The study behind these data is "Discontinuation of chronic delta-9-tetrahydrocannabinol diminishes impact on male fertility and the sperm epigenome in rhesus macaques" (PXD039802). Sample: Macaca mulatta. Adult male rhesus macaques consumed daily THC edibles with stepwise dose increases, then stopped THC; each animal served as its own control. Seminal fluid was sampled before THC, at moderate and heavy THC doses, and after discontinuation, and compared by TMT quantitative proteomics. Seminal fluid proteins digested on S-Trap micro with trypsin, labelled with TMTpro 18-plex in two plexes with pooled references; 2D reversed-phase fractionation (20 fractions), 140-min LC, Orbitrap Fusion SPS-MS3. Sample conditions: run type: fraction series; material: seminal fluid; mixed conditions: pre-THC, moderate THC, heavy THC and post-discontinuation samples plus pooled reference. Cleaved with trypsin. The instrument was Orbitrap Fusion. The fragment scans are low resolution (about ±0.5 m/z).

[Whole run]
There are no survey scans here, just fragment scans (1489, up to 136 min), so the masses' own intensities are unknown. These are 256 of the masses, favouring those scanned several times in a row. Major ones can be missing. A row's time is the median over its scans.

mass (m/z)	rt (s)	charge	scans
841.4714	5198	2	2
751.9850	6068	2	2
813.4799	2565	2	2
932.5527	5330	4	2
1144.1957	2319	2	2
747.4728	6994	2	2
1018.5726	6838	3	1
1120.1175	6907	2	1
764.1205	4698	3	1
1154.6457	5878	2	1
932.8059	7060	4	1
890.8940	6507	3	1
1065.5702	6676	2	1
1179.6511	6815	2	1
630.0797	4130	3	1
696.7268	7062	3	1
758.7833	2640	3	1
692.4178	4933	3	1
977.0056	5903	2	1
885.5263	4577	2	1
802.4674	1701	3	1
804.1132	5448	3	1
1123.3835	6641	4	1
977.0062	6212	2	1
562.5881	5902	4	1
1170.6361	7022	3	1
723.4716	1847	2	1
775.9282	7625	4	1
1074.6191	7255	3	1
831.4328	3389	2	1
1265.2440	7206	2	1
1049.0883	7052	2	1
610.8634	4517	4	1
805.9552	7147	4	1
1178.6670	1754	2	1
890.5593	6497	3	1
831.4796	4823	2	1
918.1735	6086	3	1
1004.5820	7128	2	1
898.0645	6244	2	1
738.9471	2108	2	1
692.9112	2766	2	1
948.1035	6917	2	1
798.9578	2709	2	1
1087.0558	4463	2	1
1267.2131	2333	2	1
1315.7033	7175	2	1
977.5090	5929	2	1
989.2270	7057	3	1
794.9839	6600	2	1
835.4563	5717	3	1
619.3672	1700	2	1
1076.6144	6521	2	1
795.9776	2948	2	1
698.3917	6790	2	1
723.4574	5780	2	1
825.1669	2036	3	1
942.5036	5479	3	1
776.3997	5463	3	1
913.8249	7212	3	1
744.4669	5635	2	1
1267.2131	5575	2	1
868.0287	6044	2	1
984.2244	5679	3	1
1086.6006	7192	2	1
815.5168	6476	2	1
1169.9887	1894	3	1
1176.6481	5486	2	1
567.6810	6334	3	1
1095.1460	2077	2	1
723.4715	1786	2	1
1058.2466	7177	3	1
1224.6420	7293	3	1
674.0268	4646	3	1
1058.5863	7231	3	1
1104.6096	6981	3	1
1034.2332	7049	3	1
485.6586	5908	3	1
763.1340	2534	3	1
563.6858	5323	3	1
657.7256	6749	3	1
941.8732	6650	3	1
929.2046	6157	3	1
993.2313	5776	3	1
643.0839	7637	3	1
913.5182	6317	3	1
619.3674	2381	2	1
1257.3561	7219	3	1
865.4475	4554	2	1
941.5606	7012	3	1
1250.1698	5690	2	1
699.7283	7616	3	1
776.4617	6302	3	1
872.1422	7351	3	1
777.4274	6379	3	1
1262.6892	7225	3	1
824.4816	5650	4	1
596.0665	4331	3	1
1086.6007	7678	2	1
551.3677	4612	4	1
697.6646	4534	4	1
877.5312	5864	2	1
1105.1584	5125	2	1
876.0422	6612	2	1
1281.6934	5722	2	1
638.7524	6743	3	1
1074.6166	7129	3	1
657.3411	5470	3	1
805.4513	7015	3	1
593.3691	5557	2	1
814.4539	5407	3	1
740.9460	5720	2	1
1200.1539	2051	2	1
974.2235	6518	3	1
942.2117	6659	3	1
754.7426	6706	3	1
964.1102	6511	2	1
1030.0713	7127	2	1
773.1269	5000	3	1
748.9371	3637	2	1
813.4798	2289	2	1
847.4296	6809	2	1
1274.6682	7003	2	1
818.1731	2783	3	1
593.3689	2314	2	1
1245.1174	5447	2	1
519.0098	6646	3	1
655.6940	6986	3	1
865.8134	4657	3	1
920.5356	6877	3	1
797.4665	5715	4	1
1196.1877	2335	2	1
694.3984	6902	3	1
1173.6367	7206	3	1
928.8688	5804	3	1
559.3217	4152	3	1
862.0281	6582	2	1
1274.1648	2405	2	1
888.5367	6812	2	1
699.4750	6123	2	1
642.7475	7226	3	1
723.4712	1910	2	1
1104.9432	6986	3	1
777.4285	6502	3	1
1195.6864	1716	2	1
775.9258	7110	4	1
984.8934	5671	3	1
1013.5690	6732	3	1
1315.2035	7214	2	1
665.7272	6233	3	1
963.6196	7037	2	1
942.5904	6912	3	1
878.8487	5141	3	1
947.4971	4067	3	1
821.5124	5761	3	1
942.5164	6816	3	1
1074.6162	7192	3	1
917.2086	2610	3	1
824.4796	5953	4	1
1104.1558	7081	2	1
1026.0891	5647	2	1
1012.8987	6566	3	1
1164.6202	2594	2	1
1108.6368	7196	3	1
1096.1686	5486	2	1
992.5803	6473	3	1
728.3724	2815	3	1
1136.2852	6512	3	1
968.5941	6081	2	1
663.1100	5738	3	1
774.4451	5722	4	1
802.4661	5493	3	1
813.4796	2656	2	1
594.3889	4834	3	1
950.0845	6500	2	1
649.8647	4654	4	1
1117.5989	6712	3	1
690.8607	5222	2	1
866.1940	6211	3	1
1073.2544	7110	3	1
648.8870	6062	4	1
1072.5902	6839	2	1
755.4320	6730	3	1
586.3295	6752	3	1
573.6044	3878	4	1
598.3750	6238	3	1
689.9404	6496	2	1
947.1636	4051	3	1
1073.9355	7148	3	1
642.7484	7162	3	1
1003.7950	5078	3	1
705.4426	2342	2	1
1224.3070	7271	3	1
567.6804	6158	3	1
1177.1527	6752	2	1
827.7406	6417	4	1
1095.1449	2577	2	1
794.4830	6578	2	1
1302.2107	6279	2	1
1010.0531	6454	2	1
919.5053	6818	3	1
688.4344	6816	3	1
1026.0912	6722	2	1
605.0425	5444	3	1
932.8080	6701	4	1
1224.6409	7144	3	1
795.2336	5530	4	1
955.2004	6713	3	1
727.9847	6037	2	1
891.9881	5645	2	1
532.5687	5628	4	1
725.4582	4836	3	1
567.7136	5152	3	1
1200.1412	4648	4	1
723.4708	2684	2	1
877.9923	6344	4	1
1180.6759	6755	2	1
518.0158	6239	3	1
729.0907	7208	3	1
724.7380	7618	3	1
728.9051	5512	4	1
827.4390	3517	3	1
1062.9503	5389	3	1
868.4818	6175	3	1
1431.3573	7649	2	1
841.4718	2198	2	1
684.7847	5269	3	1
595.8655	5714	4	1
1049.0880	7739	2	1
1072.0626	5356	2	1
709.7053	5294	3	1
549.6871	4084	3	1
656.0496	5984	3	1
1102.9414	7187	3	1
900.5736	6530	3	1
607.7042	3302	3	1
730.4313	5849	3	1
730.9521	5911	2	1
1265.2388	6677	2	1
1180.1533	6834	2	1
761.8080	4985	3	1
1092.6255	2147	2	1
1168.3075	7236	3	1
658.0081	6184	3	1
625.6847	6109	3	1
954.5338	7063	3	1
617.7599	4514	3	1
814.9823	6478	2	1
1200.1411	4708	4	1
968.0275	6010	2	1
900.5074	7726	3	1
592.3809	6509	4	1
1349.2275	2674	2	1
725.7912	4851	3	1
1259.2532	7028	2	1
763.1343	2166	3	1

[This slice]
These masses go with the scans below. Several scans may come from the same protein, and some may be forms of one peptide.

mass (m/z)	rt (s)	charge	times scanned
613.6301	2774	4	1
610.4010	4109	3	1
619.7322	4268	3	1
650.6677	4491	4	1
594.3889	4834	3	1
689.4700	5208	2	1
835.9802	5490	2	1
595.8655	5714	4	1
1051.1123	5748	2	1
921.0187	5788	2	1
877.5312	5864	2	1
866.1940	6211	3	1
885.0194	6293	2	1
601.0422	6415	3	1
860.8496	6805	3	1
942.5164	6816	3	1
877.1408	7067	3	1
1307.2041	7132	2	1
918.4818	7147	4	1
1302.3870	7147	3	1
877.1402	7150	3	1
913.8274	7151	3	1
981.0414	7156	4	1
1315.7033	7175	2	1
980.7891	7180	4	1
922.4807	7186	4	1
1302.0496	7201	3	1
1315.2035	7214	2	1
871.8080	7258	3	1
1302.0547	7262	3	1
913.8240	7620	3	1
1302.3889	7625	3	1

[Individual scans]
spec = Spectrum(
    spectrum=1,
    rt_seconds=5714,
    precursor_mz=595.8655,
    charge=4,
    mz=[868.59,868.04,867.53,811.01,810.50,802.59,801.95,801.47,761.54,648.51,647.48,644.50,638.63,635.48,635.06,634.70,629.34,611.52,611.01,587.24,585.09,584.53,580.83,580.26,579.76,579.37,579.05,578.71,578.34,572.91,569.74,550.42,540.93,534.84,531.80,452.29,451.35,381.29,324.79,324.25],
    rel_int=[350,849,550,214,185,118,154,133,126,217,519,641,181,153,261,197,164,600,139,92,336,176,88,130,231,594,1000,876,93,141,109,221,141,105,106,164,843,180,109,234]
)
Labelled peaks: 451.35 -> y1, 550.42 -> y2, 647.48 -> y3, 761.54 -> y4, 381.29 -> y4++, 810.50 -> b12++, 867.53 -> b13++, 579.05 -> b13+++, 644.50 -> b15+++, 452.29 -> y1 13C, 648.51 -> y3 13C
Putative peptide: (tmtpro)-YVPAIAHLIHSLNPVK(tmtpro)
Match confidence: good, 90%

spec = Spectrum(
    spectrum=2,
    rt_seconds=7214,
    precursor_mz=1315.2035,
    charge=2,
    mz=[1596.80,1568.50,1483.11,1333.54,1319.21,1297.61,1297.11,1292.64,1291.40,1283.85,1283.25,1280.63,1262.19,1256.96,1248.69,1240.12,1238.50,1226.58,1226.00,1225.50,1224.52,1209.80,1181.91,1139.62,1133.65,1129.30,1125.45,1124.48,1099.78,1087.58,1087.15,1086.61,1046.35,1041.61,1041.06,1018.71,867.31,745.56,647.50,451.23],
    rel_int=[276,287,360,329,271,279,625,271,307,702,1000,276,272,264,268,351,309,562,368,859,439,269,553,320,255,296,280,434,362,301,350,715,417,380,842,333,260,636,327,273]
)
Labelled peaks: 451.23 -> y1, 745.56 -> y3, 647.50 -> b3, 1018.71 -> b7, 1248.69 -> b9
Putative peptide: (tmtpro)-NLDSNAVMVM(ox)VNYIFFK(tmtpro)
Match confidence: good, 85%
Other candidates: (tmtpro)-NLDSNAVM(ox)VMVNYIFFK(tmtpro) [speculative, 5%]
Too few site-determining ions to place the modification firmly.

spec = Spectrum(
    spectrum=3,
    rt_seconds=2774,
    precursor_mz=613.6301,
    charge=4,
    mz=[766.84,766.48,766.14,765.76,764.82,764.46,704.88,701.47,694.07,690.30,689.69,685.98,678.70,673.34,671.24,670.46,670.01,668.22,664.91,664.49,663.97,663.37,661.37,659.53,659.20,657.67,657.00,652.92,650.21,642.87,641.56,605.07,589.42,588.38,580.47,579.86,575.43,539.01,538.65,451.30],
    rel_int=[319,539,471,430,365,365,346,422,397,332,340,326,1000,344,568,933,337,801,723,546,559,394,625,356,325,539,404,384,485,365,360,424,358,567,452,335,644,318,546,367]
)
Labelled peaks: 451.30 -> y1, 588.38 -> y2, 575.43 -> y7++, 701.47 -> b7++
Putative peptide: (tmtpro)-SK(tmtpro)GHFHVIVIHHK(tmtpro)
Match confidence: good, 90%

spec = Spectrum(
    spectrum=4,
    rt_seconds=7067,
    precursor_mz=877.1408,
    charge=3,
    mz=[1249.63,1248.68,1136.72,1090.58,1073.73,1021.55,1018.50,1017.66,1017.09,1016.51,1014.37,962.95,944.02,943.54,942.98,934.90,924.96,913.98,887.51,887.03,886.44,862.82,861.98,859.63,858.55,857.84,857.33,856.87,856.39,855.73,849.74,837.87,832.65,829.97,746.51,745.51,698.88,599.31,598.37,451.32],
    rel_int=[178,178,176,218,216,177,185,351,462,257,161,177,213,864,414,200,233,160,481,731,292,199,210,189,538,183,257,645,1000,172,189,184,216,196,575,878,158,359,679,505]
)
Same neutral mass as scan 2, at another charge, but 2 min earlier. Recurring here: that scan's b9, y1 and y3.
Labelled peaks: 451.32 -> y1, 598.37 -> y2, 745.51 -> y3, 858.55 -> y4, 1021.55 -> y5, 856.39 -> y11++, 1248.68 -> b9, 886.44 -> b13++, 942.98 -> b14++, 1016.51 -> b15++, 859.63 -> y4 13C
Putative peptide: (tmtpro)-NLDSNAVMVM(ox)VNYIFFK(tmtpro)
Match confidence: fair, 70%
Other candidates: (tmtpro)-NLDSNAVM(ox)VMVNYIFFK(tmtpro) [speculative, 25%]
Too few site-determining ions to place the modification firmly.

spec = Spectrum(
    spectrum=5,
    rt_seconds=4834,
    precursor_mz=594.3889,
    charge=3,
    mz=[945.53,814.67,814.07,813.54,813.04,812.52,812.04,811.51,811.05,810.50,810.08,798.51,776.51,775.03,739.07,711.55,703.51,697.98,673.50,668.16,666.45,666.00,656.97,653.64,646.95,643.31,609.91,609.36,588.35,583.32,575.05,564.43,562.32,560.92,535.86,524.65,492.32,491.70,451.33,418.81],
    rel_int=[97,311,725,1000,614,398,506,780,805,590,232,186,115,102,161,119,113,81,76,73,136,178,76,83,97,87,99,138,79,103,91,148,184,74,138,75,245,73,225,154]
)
Labelled peaks: 451.33 -> y1, 564.43 -> y2, 711.55 -> y3, 798.51 -> y4, 945.53 -> y5, 418.81 -> b2++, 492.32 -> b3++, 535.86 -> b4++, 609.36 -> b5++, 666.00 -> b6++, 656.97 -> b6-H2O++, 588.35 -> prec-H2O+++
Putative peptide: (tmtpro)-K(tmtpro)VFSFLK(tmtpro)
Match confidence: good, 90%

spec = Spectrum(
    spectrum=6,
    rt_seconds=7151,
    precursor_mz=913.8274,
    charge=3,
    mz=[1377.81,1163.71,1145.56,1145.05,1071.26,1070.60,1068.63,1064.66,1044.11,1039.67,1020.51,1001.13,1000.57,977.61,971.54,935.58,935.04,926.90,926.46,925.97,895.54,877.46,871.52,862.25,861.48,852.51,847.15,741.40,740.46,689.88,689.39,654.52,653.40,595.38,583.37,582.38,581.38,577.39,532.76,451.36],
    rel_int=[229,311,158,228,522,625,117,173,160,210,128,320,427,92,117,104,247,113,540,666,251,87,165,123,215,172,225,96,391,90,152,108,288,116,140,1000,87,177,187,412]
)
Labelled peaks: 451.36 -> y1, 582.38 -> y2, 653.40 -> y3, 740.46 -> y4, 871.52 -> y5, 852.51 -> b5, 1064.66 -> b7, 1163.71 -> b8, 1377.81 -> b10, 689.39 -> b10++, 861.48 -> b13++, 935.04 -> b14++, 1000.57 -> b15++, 1145.05 -> b18++, 925.97 -> b14-H2O++, 1070.60 -> b17-H2O++, 583.37 -> y2 13C, 654.52 -> y3 13C, 741.40 -> y4 13C
Putative peptide: (tmtpro)-ALFTDLVVDVQDTFMSAMK(tmtpro)
Match confidence: firm, 99%

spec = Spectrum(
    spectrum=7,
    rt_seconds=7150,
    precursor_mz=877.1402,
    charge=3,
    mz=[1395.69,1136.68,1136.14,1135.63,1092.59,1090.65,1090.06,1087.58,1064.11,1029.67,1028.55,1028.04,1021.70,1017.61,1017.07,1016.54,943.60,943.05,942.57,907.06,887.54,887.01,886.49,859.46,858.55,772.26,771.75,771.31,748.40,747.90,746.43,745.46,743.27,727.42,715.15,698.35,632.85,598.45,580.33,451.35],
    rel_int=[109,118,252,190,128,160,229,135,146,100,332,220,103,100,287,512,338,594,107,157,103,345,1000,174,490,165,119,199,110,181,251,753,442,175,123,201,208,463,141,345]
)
Labelled peaks: 451.35 -> y1, 598.45 -> y2, 745.46 -> y3, 858.55 -> y4, 1021.70 -> y5, 1135.63 -> y6, 632.85 -> b9++, 1395.69 -> b10, 698.35 -> b10++, 747.90 -> b11++, 886.49 -> b13++, 943.05 -> b14++, 1016.54 -> b15++, 1090.06 -> b16++, 580.33 -> y2-H2O, 727.42 -> y3-H2O, 746.43 -> y3 13C, 859.46 -> y4 13C
Putative peptide: (tmtpro)-NLDSNAVM(ox)VMVNYIFFK(tmtpro)
Match confidence: fair, 80%
Other candidates: (tmtpro)-NLDSNAVMVM(ox)VNYIFFK(tmtpro) [speculative, 10%]
Too few site-determining ions to place the modification firmly.

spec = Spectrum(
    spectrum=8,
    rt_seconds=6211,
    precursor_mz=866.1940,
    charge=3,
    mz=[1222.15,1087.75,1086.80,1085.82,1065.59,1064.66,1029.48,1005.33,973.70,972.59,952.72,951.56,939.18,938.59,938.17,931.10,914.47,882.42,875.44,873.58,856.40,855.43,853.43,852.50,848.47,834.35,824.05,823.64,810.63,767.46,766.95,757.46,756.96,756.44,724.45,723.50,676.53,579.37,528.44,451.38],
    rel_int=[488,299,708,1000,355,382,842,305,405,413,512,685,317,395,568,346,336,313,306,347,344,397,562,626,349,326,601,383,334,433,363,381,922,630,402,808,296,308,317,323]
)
Labelled peaks: 451.38 -> y1, 579.37 -> y2, 723.50 -> y4, 852.50 -> y5, 951.56 -> y6, 1064.66 -> y7, 756.44 -> y11++, 972.59 -> b7, 1085.82 -> b8, 767.46 -> b12++, 823.64 -> b13++, 724.45 -> y4 13C, 952.72 -> y6 13C, 1086.80 -> b8 13C
Putative peptide: (tmtpro)-LLLASLGIPVNHLVEGSQK(tmtpro)
Match confidence: good, 90%

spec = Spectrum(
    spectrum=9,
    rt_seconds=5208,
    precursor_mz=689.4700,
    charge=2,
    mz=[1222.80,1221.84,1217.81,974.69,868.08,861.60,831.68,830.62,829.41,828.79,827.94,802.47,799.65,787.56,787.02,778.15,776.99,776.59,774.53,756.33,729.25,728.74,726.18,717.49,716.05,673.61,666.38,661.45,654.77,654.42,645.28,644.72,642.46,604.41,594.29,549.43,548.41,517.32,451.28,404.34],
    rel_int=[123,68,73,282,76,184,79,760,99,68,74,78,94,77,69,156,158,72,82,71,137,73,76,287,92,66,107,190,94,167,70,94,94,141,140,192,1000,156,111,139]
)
Labelled peaks: 451.28 -> y1, 548.41 -> y2, 661.45 -> y3, 774.53 -> y4, 861.60 -> y5, 974.69 -> y6, 404.34 -> b1, 517.32 -> b2, 604.41 -> b3, 717.49 -> b4, 830.62 -> b5, 549.43 -> y2 13C, 831.68 -> b5 13C
Putative peptide: (tmtpro)-VISLLPK(tmtpro)
Match confidence: firm, 99%

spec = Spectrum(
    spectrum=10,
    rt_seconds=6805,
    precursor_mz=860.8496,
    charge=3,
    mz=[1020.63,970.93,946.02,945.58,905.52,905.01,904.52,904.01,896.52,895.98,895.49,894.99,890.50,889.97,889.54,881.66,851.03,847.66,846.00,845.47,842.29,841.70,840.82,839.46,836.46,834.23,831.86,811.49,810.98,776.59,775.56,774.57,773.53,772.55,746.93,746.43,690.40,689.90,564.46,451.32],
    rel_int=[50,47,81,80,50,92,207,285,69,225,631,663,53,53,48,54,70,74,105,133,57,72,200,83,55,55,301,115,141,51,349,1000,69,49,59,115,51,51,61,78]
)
Labelled peaks: 451.32 -> y1, 564.46 -> y2, 774.57 -> y4, 689.90 -> b6++, 746.43 -> b7++, 810.98 -> b8++, 904.01 -> b10++, 845.47 -> b9-H2O++, 894.99 -> b10-H2O++, 775.56 -> y4 13C
Putative peptide: (tmtpro)-K(tmtpro)MFESFIESVPLLK(tmtpro)
Match confidence: good, 90%

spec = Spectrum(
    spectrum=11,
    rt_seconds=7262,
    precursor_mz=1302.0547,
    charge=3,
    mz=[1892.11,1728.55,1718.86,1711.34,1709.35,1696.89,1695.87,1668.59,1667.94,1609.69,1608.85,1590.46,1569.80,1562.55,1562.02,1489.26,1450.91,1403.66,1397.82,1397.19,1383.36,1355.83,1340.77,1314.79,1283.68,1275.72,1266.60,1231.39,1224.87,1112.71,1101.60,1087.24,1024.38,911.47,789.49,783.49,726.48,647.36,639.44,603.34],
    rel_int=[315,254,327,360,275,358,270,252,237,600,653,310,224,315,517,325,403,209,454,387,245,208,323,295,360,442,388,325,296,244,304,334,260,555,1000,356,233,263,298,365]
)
Labelled peaks: 639.44 -> y3, 726.48 -> y4, 783.49 -> y5, 911.47 -> y7, 1224.87 -> y10, 1355.83 -> y11, 647.36 -> b4, 789.49 -> b6, 1101.60 -> b9, 1314.79 -> b11, 1608.85 -> b13, 1695.87 -> b14, 1892.11 -> b16, 1340.77 -> b24++, 1397.19 -> b25++, 1667.94 -> a14 or b32-H2O++, 1609.69 -> b13 13C
Putative peptide: (tmtpro)-ALASAAPSQNVFFSPVSISVSLAMLSLGAGSSTK(tmtpro)
Match confidence: good, 90%

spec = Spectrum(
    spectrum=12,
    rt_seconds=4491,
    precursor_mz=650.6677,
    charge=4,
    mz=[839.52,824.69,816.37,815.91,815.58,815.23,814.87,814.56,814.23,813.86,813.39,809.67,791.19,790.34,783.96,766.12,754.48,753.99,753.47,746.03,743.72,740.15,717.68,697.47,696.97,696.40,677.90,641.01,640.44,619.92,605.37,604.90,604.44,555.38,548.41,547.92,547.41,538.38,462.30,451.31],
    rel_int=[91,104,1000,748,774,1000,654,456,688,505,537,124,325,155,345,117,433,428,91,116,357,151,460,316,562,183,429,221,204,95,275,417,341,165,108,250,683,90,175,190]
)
Labelled peaks: 451.31 -> y1, 696.40 -> y7++, 746.03 -> y8++, 839.52 -> y9++, 462.30 -> b3++, 555.38 -> b4++, 640.44 -> b6++, 753.99 -> b8++
Putative peptide: (tmtpro)-K(tmtpro)GEWVALNPLK(tmtpro)K(tmtpro)
Match confidence: firm, 99%

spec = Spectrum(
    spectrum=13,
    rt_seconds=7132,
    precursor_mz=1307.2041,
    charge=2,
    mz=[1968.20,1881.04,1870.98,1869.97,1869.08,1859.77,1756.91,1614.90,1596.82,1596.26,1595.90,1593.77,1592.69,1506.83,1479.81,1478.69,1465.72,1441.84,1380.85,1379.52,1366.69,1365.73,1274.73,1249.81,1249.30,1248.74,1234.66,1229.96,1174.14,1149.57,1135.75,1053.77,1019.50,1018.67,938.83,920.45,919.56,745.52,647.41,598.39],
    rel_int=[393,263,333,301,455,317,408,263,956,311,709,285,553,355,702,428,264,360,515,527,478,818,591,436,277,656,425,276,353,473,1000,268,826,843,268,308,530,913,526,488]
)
Against scan 2, this peptide measures about 16.00 Da lighter. Shared peaks include scan 2's b3, b7, b9 and y3.
Labelled peaks: 598.39 -> y2, 745.52 -> y3, 1135.75 -> y6, 1234.66 -> y7, 1365.73 -> y8, 1595.90 -> y10, 647.41 -> b3, 919.56 -> b6, 1018.67 -> b7, 1149.57 -> b8, 1248.74 -> b9, 1478.69 -> b11, 1592.69 -> b12, 1869.08 -> b14, 920.45 -> b6 13C, 1366.69 -> y8 13C, 1593.77 -> b12 13C, 1869.97 -> b14 13C
Putative peptide: (tmtpro)-NLDSNAVMVMVNYIFFK(tmtpro)
Match confidence: firm, 99%

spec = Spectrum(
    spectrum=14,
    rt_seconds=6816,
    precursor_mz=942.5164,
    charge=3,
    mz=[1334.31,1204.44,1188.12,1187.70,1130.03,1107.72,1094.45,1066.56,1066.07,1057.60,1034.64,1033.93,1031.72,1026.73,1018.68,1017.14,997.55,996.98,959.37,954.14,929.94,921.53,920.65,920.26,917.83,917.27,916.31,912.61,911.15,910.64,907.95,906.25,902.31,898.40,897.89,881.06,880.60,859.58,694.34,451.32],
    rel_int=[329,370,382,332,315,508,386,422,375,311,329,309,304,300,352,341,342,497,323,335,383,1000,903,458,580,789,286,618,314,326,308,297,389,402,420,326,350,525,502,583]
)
Labelled peaks: 451.32 -> y1, 694.34 -> y3, 921.53 -> y5, 1107.72 -> y6, 907.95 -> y12++, 1204.44 -> y17++, 898.40 -> b5, 859.58 -> b12++, 1066.56 -> b15++, 1130.03 -> b16++, 1187.70 -> b17++
Putative peptide: (tmtpro)-IGFLYLTFYGHTWQVQDK(tmtpro) selected as M+1
Match confidence: good, 85%
Other candidates: something unlisted [speculative, 15%]

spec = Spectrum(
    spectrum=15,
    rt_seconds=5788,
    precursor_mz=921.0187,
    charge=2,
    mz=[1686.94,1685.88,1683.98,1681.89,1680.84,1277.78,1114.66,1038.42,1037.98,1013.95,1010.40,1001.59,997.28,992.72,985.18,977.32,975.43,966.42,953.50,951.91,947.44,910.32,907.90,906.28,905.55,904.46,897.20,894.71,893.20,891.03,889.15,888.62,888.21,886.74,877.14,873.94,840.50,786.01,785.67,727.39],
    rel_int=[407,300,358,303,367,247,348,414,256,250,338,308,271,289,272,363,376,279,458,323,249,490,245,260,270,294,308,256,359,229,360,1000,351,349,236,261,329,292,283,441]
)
Labelled peaks: 888.62 -> y10, 1001.59 -> y11, 1114.66 -> y12, 1277.78 -> y13, 727.39 -> b4, 840.50 -> b5, 953.50 -> b6
Putative peptide: (tmtpro)-GAMYLLGGLTAGGVTR
Match confidence: good, 90%

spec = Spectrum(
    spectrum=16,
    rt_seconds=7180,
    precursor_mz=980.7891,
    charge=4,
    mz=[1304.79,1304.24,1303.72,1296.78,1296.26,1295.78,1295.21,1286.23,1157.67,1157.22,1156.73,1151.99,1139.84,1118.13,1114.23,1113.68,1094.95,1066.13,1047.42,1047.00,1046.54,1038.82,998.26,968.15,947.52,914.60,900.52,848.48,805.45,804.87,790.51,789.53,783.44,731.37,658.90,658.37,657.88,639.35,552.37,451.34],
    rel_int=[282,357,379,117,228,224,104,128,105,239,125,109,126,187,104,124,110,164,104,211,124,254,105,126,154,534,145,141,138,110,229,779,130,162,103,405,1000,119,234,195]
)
Relative to scan 11, the neutral mass is about 15.99 Da heavier. Shared peaks include scan 11's b6, y3 and y5.
Labelled peaks: 451.34 -> y1, 552.37 -> y2, 639.35 -> y3, 783.44 -> y5, 1156.73 -> y21++, 1303.72 -> y23++, 789.53 -> b6, 657.88 -> b11++, 1047.00 -> b18++, 1139.84 -> b20++, 790.51 -> b6 13C
Putative peptide: (tmtpro)-ALASAAPSQNVFFSPVSISVSLAM(ox)LSLGAGSSTK(tmtpro)
Match confidence: tentative, 60%
Other candidates: something unlisted [tentative, 40%]

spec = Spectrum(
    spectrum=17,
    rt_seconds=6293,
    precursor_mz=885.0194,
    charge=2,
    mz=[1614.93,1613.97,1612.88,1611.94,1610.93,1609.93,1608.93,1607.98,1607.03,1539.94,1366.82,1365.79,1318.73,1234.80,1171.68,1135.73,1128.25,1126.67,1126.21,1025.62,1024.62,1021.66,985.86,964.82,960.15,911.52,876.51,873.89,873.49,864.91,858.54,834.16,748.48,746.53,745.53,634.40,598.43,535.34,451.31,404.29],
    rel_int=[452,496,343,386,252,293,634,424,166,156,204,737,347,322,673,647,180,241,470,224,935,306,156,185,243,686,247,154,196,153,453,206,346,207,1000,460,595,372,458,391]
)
Relative to scan 13, this peptide measures about 844.37 Da lighter. Shared peaks include scan 13's y2, y3, y6, y7 and y8. Moved by the same mass: that scan's b9 to 404.29 (b1 here), b11 to 634.40 (b3 here), b12 to 748.48 (b4 here), b14 to 1024.62 (b6 here).
Labelled peaks: 451.31 -> y1, 598.43 -> y2, 745.53 -> y3, 858.54 -> y4, 1021.66 -> y5, 1135.73 -> y6, 1234.80 -> y7, 1365.79 -> y8, 404.29 -> b1, 535.34 -> b2, 634.40 -> b3, 748.48 -> b4, 911.52 -> b5, 1024.62 -> b6, 1171.68 -> b7, 1318.73 -> b8, 746.53 -> y3 13C, 1025.62 -> b6 13C, 1366.82 -> y8 13C
Putative peptide: (tmtpro)-VMVNYIFFK(tmtpro)
Match confidence: firm, 99%

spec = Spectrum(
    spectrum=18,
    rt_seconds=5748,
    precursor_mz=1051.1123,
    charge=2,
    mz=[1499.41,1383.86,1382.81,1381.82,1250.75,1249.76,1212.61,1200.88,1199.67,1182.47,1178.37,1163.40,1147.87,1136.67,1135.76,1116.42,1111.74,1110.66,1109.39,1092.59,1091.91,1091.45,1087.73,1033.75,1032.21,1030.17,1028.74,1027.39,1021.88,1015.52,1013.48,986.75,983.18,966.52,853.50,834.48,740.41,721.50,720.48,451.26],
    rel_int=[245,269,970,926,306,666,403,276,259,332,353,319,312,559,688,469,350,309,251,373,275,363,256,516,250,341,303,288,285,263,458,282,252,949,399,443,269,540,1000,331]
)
Labelled peaks: 451.26 -> y1, 720.48 -> y4, 834.48 -> y5, 1135.76 -> y8, 740.41 -> b4, 853.50 -> b5, 966.52 -> b6, 1381.82 -> b10, 1249.76 -> b9-H2O, 721.50 -> y4 13C, 1136.67 -> y8 13C, 1250.75 -> b9-H2O 13C, 1382.81 -> b10 13C
Putative peptide: (tmtpro)-SFSNIISTLNPTAK(tmtpro)
Match confidence: good, 90%

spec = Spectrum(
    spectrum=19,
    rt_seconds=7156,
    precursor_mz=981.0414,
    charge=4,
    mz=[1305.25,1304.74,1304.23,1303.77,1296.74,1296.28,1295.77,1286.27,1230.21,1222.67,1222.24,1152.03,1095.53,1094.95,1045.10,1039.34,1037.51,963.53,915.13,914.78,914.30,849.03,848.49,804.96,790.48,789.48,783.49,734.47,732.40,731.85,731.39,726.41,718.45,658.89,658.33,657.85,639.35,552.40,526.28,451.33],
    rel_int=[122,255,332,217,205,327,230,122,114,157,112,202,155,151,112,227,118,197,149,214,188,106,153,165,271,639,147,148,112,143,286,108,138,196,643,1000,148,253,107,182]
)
Labelled peaks: 451.33 -> y1, 552.40 -> y2, 639.35 -> y3, 726.41 -> y4, 783.49 -> y5, 1230.21 -> y22++, 1303.77 -> y23++, 718.45 -> b5, 789.48 -> b6, 657.85 -> b11++, 790.48 -> b6 13C
Putative peptide: (tmtpro)-ALASAAPSQNVFFSPVSISVSLAM(ox)LSLGAGSSTK(tmtpro) selected as M+1
Match confidence: good, 90%

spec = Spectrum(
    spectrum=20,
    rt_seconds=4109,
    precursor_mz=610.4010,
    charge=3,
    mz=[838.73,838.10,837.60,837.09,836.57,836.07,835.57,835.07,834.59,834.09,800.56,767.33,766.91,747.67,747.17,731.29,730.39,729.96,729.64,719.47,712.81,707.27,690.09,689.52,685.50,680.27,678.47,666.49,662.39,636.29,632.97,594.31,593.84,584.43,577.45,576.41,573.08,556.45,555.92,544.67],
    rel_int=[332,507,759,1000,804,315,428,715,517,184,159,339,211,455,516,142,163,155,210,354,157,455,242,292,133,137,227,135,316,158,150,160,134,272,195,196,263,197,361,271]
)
Labelled peaks: 662.39 -> y3, 719.47 -> y4, 576.41 -> y5++, 689.52 -> y7++, 678.47 -> b3, 555.92 -> b4++, 584.43 -> b5++, 632.97 -> y6++ or b6++
Putative peptide: (tmtpro)-FLLK(tmtpro)GPNK(tmtpro)
Match confidence: good, 90%

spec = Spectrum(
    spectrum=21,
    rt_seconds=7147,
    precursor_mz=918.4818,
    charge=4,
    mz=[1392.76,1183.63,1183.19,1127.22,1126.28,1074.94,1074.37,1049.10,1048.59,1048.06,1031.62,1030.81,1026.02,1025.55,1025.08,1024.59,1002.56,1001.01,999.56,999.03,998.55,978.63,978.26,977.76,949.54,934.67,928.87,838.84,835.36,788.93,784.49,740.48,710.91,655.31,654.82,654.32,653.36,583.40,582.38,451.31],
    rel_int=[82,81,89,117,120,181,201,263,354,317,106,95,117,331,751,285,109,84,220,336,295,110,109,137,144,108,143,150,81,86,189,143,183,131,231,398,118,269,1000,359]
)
Relative to scan 6, the neutral mass is about 931.44 Da heavier. The peaks in common include scan 6's y1, y2, y3 and y4.
Labelled peaks: 451.31 -> y1, 582.38 -> y2, 653.36 -> y3, 740.48 -> y4, 788.93 -> y11++, 1126.28 -> y17++, 654.32 -> b10++, 999.03 -> b16++, 1048.06 -> b17++, 583.40 -> y2 13C
Putative peptide: (tmtpro)-DGFQLSLGNALFTDLVVDVQDTFMSAMK(tmtpro)
Match confidence: good, 90%

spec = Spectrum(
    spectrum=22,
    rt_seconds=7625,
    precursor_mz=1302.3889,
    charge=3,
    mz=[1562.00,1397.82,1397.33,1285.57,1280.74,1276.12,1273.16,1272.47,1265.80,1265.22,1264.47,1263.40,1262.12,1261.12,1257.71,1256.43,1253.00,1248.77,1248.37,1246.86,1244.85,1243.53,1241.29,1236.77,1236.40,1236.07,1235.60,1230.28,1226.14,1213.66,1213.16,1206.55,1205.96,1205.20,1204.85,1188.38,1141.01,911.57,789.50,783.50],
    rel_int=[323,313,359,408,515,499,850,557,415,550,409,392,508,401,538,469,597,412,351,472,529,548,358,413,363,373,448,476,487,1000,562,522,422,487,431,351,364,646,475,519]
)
Labelled peaks: 783.50 -> y5, 911.57 -> y7, 789.50 -> b6, 1397.33 -> b25++
Putative peptide: (tmtpro)-ALASAAPSQNVFFSPVSISVSLAMLSLGAGSSTK(tmtpro) selected as M+1
Match confidence: speculative, 30%
Other candidates: (tmtpro)-ALASAAPSQN(deam)VFFSPVSISVSLAMLSLGAGSSTK(tmtpro) [speculative, 20%]; (tmtpro)-ALASAAPSQ(deam)NVFFSPVSISVSLAMLSLGAGSSTK(tmtpro) [speculative, 5%]; something unlisted [tentative, 45%]
A deamidated peptide is hard to tell from a heavier isotope of the unmodified one.

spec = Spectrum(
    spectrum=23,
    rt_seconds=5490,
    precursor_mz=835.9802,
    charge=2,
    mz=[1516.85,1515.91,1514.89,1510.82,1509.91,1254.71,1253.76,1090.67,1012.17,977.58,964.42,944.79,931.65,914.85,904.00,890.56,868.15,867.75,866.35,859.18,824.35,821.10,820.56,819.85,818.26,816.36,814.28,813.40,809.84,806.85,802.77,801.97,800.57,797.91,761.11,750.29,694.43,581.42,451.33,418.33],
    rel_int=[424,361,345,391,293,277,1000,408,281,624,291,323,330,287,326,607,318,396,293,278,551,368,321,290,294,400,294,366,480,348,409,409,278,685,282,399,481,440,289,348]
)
Labelled peaks: 890.56 -> y10, 977.58 -> y11, 1090.67 -> y12, 1253.76 -> y13, 418.33 -> b1, 581.42 -> b2, 694.43 -> b3, 820.56 -> b5-H2O, 1254.71 -> y13 13C
Putative peptide: (tmtpro)-LYISGGFGGVALGR
Match confidence: good, 90%

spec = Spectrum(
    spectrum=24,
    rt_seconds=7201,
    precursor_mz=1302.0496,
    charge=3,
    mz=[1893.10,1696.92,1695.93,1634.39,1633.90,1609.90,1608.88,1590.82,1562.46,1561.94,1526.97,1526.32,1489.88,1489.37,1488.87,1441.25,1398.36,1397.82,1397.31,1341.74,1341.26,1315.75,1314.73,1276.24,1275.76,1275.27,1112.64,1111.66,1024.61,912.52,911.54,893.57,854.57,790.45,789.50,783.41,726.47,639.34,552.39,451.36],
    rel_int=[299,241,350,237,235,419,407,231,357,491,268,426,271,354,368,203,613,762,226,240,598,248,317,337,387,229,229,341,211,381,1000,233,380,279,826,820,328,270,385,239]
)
The same precursor as scan 11. Shared peaks include scan 11's b11, b13, b14, b25++, y3, y4, y5 and y7.
Labelled peaks: 451.36 -> y1, 552.39 -> y2, 639.34 -> y3, 726.47 -> y4, 783.41 -> y5, 854.57 -> y6, 911.54 -> y7, 1024.61 -> y8, 1111.66 -> y9, 789.50 -> b6, 1314.73 -> b11, 1608.88 -> b13, 1695.93 -> b14, 1275.27 -> b23++, 1397.31 -> b25++, 1441.25 -> b26++, 1526.32 -> b28++, 893.57 -> y7-H2O, 1590.82 -> b13-H2O, 790.45 -> b6 13C, 912.52 -> y7 13C, 1112.64 -> y9 13C, 1315.75 -> b11 13C, 1609.90 -> b13 13C, 1696.92 -> b14 13C
Putative peptide: (tmtpro)-ALASAAPSQNVFFSPVSISVSLAMLSLGAGSSTK(tmtpro)
Match confidence: good, 90%

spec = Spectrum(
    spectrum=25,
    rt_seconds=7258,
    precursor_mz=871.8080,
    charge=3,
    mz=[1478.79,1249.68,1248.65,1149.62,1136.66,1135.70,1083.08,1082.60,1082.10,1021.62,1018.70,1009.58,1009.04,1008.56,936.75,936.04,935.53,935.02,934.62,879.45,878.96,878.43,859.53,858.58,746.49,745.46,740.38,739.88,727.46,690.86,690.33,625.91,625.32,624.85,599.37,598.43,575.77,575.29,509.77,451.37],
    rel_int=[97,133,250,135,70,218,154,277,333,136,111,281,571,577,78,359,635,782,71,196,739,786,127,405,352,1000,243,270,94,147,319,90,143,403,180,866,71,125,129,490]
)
The same neutral mass as scan 13, at another charge, but 2 min later. Recurring here: scan 13's b7, b8, b9, b11, y2, y3 and y6.
Labelled peaks: 451.37 -> y1, 598.43 -> y2, 745.46 -> y3, 858.58 -> y4, 1021.62 -> y5, 1135.70 -> y6, 1018.70 -> b7, 509.77 -> b7++, 1149.62 -> b8, 575.29 -> b8++, 1248.65 -> b9, 624.85 -> b9++, 690.33 -> b10++, 1478.79 -> b11, 739.88 -> b11++, 878.43 -> b13++, 935.02 -> b14++, 1008.56 -> b15++, 1082.10 -> b16++, 727.46 -> y3-H2O, 599.37 -> y2 13C, 746.49 -> y3 13C, 859.53 -> y4 13C, 1136.66 -> y6 13C, 1249.68 -> b9 13C
Putative peptide: (tmtpro)-NLDSNAVMVMVNYIFFK(tmtpro)
Match confidence: firm, 99%

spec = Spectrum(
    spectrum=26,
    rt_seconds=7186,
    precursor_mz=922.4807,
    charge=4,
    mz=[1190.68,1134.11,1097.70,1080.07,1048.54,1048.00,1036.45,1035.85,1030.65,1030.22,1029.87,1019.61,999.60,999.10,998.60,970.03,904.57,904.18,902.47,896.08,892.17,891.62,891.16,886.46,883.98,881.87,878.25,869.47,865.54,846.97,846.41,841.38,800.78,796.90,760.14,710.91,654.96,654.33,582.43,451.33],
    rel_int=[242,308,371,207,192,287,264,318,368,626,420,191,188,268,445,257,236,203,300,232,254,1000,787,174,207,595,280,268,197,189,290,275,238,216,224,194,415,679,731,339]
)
Compared with scan 21, the neutral mass is about 16.00 Da heavier. The peaks in common include scan 21's b16++, b17++, y1 and y2. Moved by the same mass, divided by the ion's charge: scan 21's y11++ to 796.90, y17++ to 1134.11.
Labelled peaks: 451.33 -> y1, 582.43 -> y2, 796.90 -> y11++, 846.41 -> y12++, 896.08 -> y13++, 1134.11 -> y17++, 1190.68 -> y18++, 865.54 -> b5, 998.60 -> b16++, 1048.00 -> b17++, 869.47 -> y5-H2O
Putative peptide: (tmtpro)-DGFQLSLGNALFTDLVVDVQDTFM(ox)SAMK(tmtpro)
Match confidence: good, 85%
Other candidates: something unlisted [speculative, 15%]

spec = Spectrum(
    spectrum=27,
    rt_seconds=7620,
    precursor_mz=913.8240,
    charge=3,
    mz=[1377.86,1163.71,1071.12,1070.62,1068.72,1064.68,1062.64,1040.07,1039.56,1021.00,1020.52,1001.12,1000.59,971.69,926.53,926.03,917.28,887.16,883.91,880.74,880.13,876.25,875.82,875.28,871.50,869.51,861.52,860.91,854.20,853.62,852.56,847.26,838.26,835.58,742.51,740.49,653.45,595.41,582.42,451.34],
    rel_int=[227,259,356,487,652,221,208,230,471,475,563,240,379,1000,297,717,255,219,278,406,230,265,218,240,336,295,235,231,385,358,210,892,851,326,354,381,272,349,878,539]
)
The same precursor as scan 6, but 8 min later. Recurring here: scan 6's b10, b13++, b15++, y1, y2, y3, y4 and y5.
Labelled peaks: 451.34 -> y1, 582.42 -> y2, 653.45 -> y3, 740.49 -> y4, 871.50 -> y5, 838.26 -> y12++, 852.56 -> b5, 1064.68 -> b7, 1163.71 -> b8, 1377.86 -> b10, 861.52 -> b13++, 1000.59 -> b15++, 926.03 -> b14-H2O++, 1070.62 -> b17-H2O++
Putative peptide: (tmtpro)-ALFTDLVVDVQDTFMSAMK(tmtpro)
Match confidence: firm, 99%

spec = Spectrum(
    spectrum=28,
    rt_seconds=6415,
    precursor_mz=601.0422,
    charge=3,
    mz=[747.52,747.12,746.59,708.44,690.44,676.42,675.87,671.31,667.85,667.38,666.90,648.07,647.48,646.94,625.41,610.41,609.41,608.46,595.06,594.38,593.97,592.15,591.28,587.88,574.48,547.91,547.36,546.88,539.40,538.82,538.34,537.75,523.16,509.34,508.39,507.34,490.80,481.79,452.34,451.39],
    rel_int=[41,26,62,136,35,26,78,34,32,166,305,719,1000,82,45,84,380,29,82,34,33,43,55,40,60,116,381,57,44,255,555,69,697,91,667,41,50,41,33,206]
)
Labelled peaks: 451.39 -> y1, 508.39 -> y2, 609.41 -> y3, 708.44 -> y4, 746.59 -> b5, 547.36 -> b8++, 647.48 -> b10++, 690.44 -> y4-H2O, 538.34 -> b8-H2O++, 666.90 -> b11-H2O++, 595.06 -> prec-H2O+++, 452.34 -> y1 13C, 509.34 -> y2 13C, 610.41 -> y3 13C
Putative peptide: (tmtpro)-AVTGIFSLVTGK(tmtpro)
Match confidence: good, 90%

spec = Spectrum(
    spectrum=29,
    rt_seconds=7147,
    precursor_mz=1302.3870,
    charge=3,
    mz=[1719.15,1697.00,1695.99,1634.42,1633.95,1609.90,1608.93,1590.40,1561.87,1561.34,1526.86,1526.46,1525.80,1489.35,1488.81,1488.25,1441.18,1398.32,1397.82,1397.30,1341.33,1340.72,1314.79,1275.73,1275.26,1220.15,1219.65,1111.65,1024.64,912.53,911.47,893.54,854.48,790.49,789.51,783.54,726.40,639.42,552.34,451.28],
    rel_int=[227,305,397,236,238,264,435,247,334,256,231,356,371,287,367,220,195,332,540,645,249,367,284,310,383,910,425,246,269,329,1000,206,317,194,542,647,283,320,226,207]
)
Labelled peaks: 451.28 -> y1, 552.34 -> y2, 639.42 -> y3, 726.40 -> y4, 783.54 -> y5, 854.48 -> y6, 911.47 -> y7, 1024.64 -> y8, 1111.65 -> y9, 789.51 -> b6, 1314.79 -> b11, 1608.93 -> b13, 1695.99 -> b14, 1275.26 -> b23++, 1340.72 -> b24++, 1397.30 -> b25++, 1441.18 -> b26++, 1525.80 -> b28++, 1561.34 -> b29++, 893.54 -> y7-H2O, 1488.25 -> b27-H2O++, 790.49 -> b6 13C, 912.53 -> y7 13C, 1697.00 -> b14 13C
Putative peptide: (tmtpro)-ALASAAPSQNVFFSPVSISVSLAMLSLGAGSSTK(tmtpro) selected as M+1
Match confidence: good, 85%
Other candidates: something unlisted [speculative, 15%]

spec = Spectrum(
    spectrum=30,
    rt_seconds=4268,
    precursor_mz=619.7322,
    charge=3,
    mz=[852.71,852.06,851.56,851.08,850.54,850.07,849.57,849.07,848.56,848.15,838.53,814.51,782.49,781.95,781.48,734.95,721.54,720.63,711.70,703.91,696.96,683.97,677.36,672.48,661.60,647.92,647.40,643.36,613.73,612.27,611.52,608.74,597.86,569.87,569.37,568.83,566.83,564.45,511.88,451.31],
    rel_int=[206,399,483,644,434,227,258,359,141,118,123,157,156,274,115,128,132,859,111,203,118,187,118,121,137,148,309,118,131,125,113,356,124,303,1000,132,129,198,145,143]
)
Labelled peaks: 451.31 -> y1, 564.45 -> y2, 720.63 -> y4, 683.97 -> y7++, 511.88 -> b3++, 569.37 -> b4++, 597.86 -> b5++, 647.40 -> b6++, 703.91 -> b7++, 721.54 -> y4 13C
Putative peptide: (tmtpro)-WK(tmtpro)VDGVLK(tmtpro)
Match confidence: good, 90%

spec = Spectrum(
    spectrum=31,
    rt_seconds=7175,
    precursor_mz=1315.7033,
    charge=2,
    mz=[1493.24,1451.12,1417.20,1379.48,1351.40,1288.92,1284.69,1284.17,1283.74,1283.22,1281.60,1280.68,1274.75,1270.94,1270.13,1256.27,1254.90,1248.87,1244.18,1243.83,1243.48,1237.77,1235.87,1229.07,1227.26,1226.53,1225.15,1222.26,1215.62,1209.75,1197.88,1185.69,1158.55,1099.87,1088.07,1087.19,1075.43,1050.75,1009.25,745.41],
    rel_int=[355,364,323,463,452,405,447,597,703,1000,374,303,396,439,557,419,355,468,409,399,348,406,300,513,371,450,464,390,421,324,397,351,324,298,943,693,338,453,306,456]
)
Labelled peaks: none
Putative peptide: unknown

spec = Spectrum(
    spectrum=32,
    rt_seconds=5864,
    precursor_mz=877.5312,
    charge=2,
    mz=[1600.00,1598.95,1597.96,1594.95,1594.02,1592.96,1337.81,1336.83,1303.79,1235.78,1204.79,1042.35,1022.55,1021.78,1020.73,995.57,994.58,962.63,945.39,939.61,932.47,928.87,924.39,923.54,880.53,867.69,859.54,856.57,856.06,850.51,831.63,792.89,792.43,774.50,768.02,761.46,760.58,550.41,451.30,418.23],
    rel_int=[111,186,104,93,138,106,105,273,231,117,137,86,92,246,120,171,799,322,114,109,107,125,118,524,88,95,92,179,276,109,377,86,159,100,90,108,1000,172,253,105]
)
Labelled peaks: 451.30 -> y1, 550.41 -> y2, 760.58 -> y4, 831.63 -> y5, 962.63 -> y6, 1235.78 -> y8, 1336.83 -> y9, 418.23 -> b1, 792.43 -> b4, 923.54 -> b5, 994.58 -> b6, 1204.79 -> b8, 1303.79 -> b9, 774.50 -> b4-H2O, 761.46 -> y4 13C, 924.39 -> b5 13C, 995.57 -> b6 13C, 1337.81 -> y9 13C
Putative peptide: (tmtpro)-ITSWMAPIVK(tmtpro)
Match confidence: firm, 99%

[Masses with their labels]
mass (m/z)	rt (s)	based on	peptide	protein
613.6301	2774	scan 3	(tmtpro)-SK(tmtpro)GHFHVIVIHHK(tmtpro)	Semenogelin II (A0A5F8AN13)
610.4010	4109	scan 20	(tmtpro)-FLLK(tmtpro)GPNK(tmtpro)	CFH
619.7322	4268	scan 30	(tmtpro)-WK(tmtpro)VDGVLK(tmtpro)	IGKC
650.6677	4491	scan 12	(tmtpro)-K(tmtpro)GEWVALNPLK(tmtpro)K(tmtpro)	CFH
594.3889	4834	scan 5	(tmtpro)-K(tmtpro)VFSFLK(tmtpro)	GPX5
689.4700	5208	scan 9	(tmtpro)-VISLLPK(tmtpro)	PEBP4
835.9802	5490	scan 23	(tmtpro)-LYISGGFGGVALGR	MEGF8
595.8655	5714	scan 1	(tmtpro)-YVPAIAHLIHSLNPVK(tmtpro)	CPVL
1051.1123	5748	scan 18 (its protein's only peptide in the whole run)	(tmtpro)-SFSNIISTLNPTAK(tmtpro)	QPCT (rests on one peptide)
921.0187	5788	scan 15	(tmtpro)-GAMYLLGGLTAGGVTR	MEGF8
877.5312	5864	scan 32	(tmtpro)-ITSWMAPIVK(tmtpro)	PEBP4
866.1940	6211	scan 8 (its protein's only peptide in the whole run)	(tmtpro)-LLLASLGIPVNHLVEGSQK(tmtpro)	SCGB3A1 (rests on one peptide)
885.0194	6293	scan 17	(tmtpro)-VMVNYIFFK(tmtpro)	SERPINA5
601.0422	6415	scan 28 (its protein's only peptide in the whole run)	(tmtpro)-AVTGIFSLVTGK(tmtpro)	NADSYN1 (rests on one peptide)
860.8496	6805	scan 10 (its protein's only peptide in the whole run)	(tmtpro)-K(tmtpro)MFESFIESVPLLK(tmtpro)	PRKAR2A (rests on one peptide)
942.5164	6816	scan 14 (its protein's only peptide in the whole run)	(tmtpro)-IGFLYLTFYGHTWQVQDK(tmtpro) selected as M+1	BBOX1 (rests on one peptide)
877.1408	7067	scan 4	(tmtpro)-NLDSNAVMVM(ox)VNYIFFK(tmtpro) (site uncertain)	SERPINA5
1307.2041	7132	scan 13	(tmtpro)-NLDSNAVMVMVNYIFFK(tmtpro)	SERPINA5
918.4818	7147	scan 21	(tmtpro)-DGFQLSLGNALFTDLVVDVQDTFMSAMK(tmtpro)	SERPINA5
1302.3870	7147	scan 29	(tmtpro)-ALASAAPSQNVFFSPVSISVSLAMLSLGAGSSTK(tmtpro) selected as M+1	SERPINA5
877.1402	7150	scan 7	(tmtpro)-NLDSNAVM(ox)VMVNYIFFK(tmtpro) (site uncertain)	SERPINA5
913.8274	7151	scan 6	(tmtpro)-ALFTDLVVDVQDTFMSAMK(tmtpro)	SERPINA5
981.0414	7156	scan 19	(tmtpro)-ALASAAPSQNVFFSPVSISVSLAM(ox)LSLGAGSSTK(tmtpro) selected as M+1	SERPINA5
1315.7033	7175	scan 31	unassigned	-
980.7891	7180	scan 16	(tmtpro)-ALASAAPSQNVFFSPVSISVSLAM(ox)LSLGAGSSTK(tmtpro) (uncertain)	SERPINA5, if the peptide is right
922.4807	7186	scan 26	(tmtpro)-DGFQLSLGNALFTDLVVDVQDTFM(ox)SAMK(tmtpro)	SERPINA5
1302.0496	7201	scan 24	(tmtpro)-ALASAAPSQNVFFSPVSISVSLAMLSLGAGSSTK(tmtpro)	SERPINA5
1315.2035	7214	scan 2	(tmtpro)-NLDSNAVMVM(ox)VNYIFFK(tmtpro) (site uncertain)	SERPINA5
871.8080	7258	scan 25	(tmtpro)-NLDSNAVMVMVNYIFFK(tmtpro)	SERPINA5
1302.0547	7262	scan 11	(tmtpro)-ALASAAPSQNVFFSPVSISVSLAMLSLGAGSSTK(tmtpro)	SERPINA5
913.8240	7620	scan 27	(tmtpro)-ALFTDLVVDVQDTFMSAMK(tmtpro)	SERPINA5
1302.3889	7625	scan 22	(tmtpro)-ALASAAPSQNVFFSPVSISVSLAMLSLGAGSSTK(tmtpro) selected as M+1 (only a guess)	SERPINA5, if the peptide is right

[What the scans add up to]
- Scans 2, 4, 6, 7, 11, 13, 17, 19, 21, 24, 25, 26, 27 and 29: 5 peptides of Serpin family A member 5 (SERPINA5, A0A5F8AF89). These scans cover residues 158-191, 226-253 and 293-309 of its 1039 residues. Scans 16 and 22 may belong here too.
- Scans 9 and 32: 2 peptides of Phosphatidylethanolamine binding protein 4 (PEBP4, F6S0N0). These scans cover residues 71-80 and 161-167 of its 223 residues.
- Scans 12 and 20: 2 peptides of Complement factor H (CFH, H9H3P6). These scans cover residues 68-79 and 663-670 of its 1235 residues.
- Scans 15 and 23: 2 peptides of Multiple epidermal growth factor-like domains protein 8 (MEGF8, A0A1D5Q5S1). These scans cover residues 1579-1594 and 1797-1810 of its 2789 residues.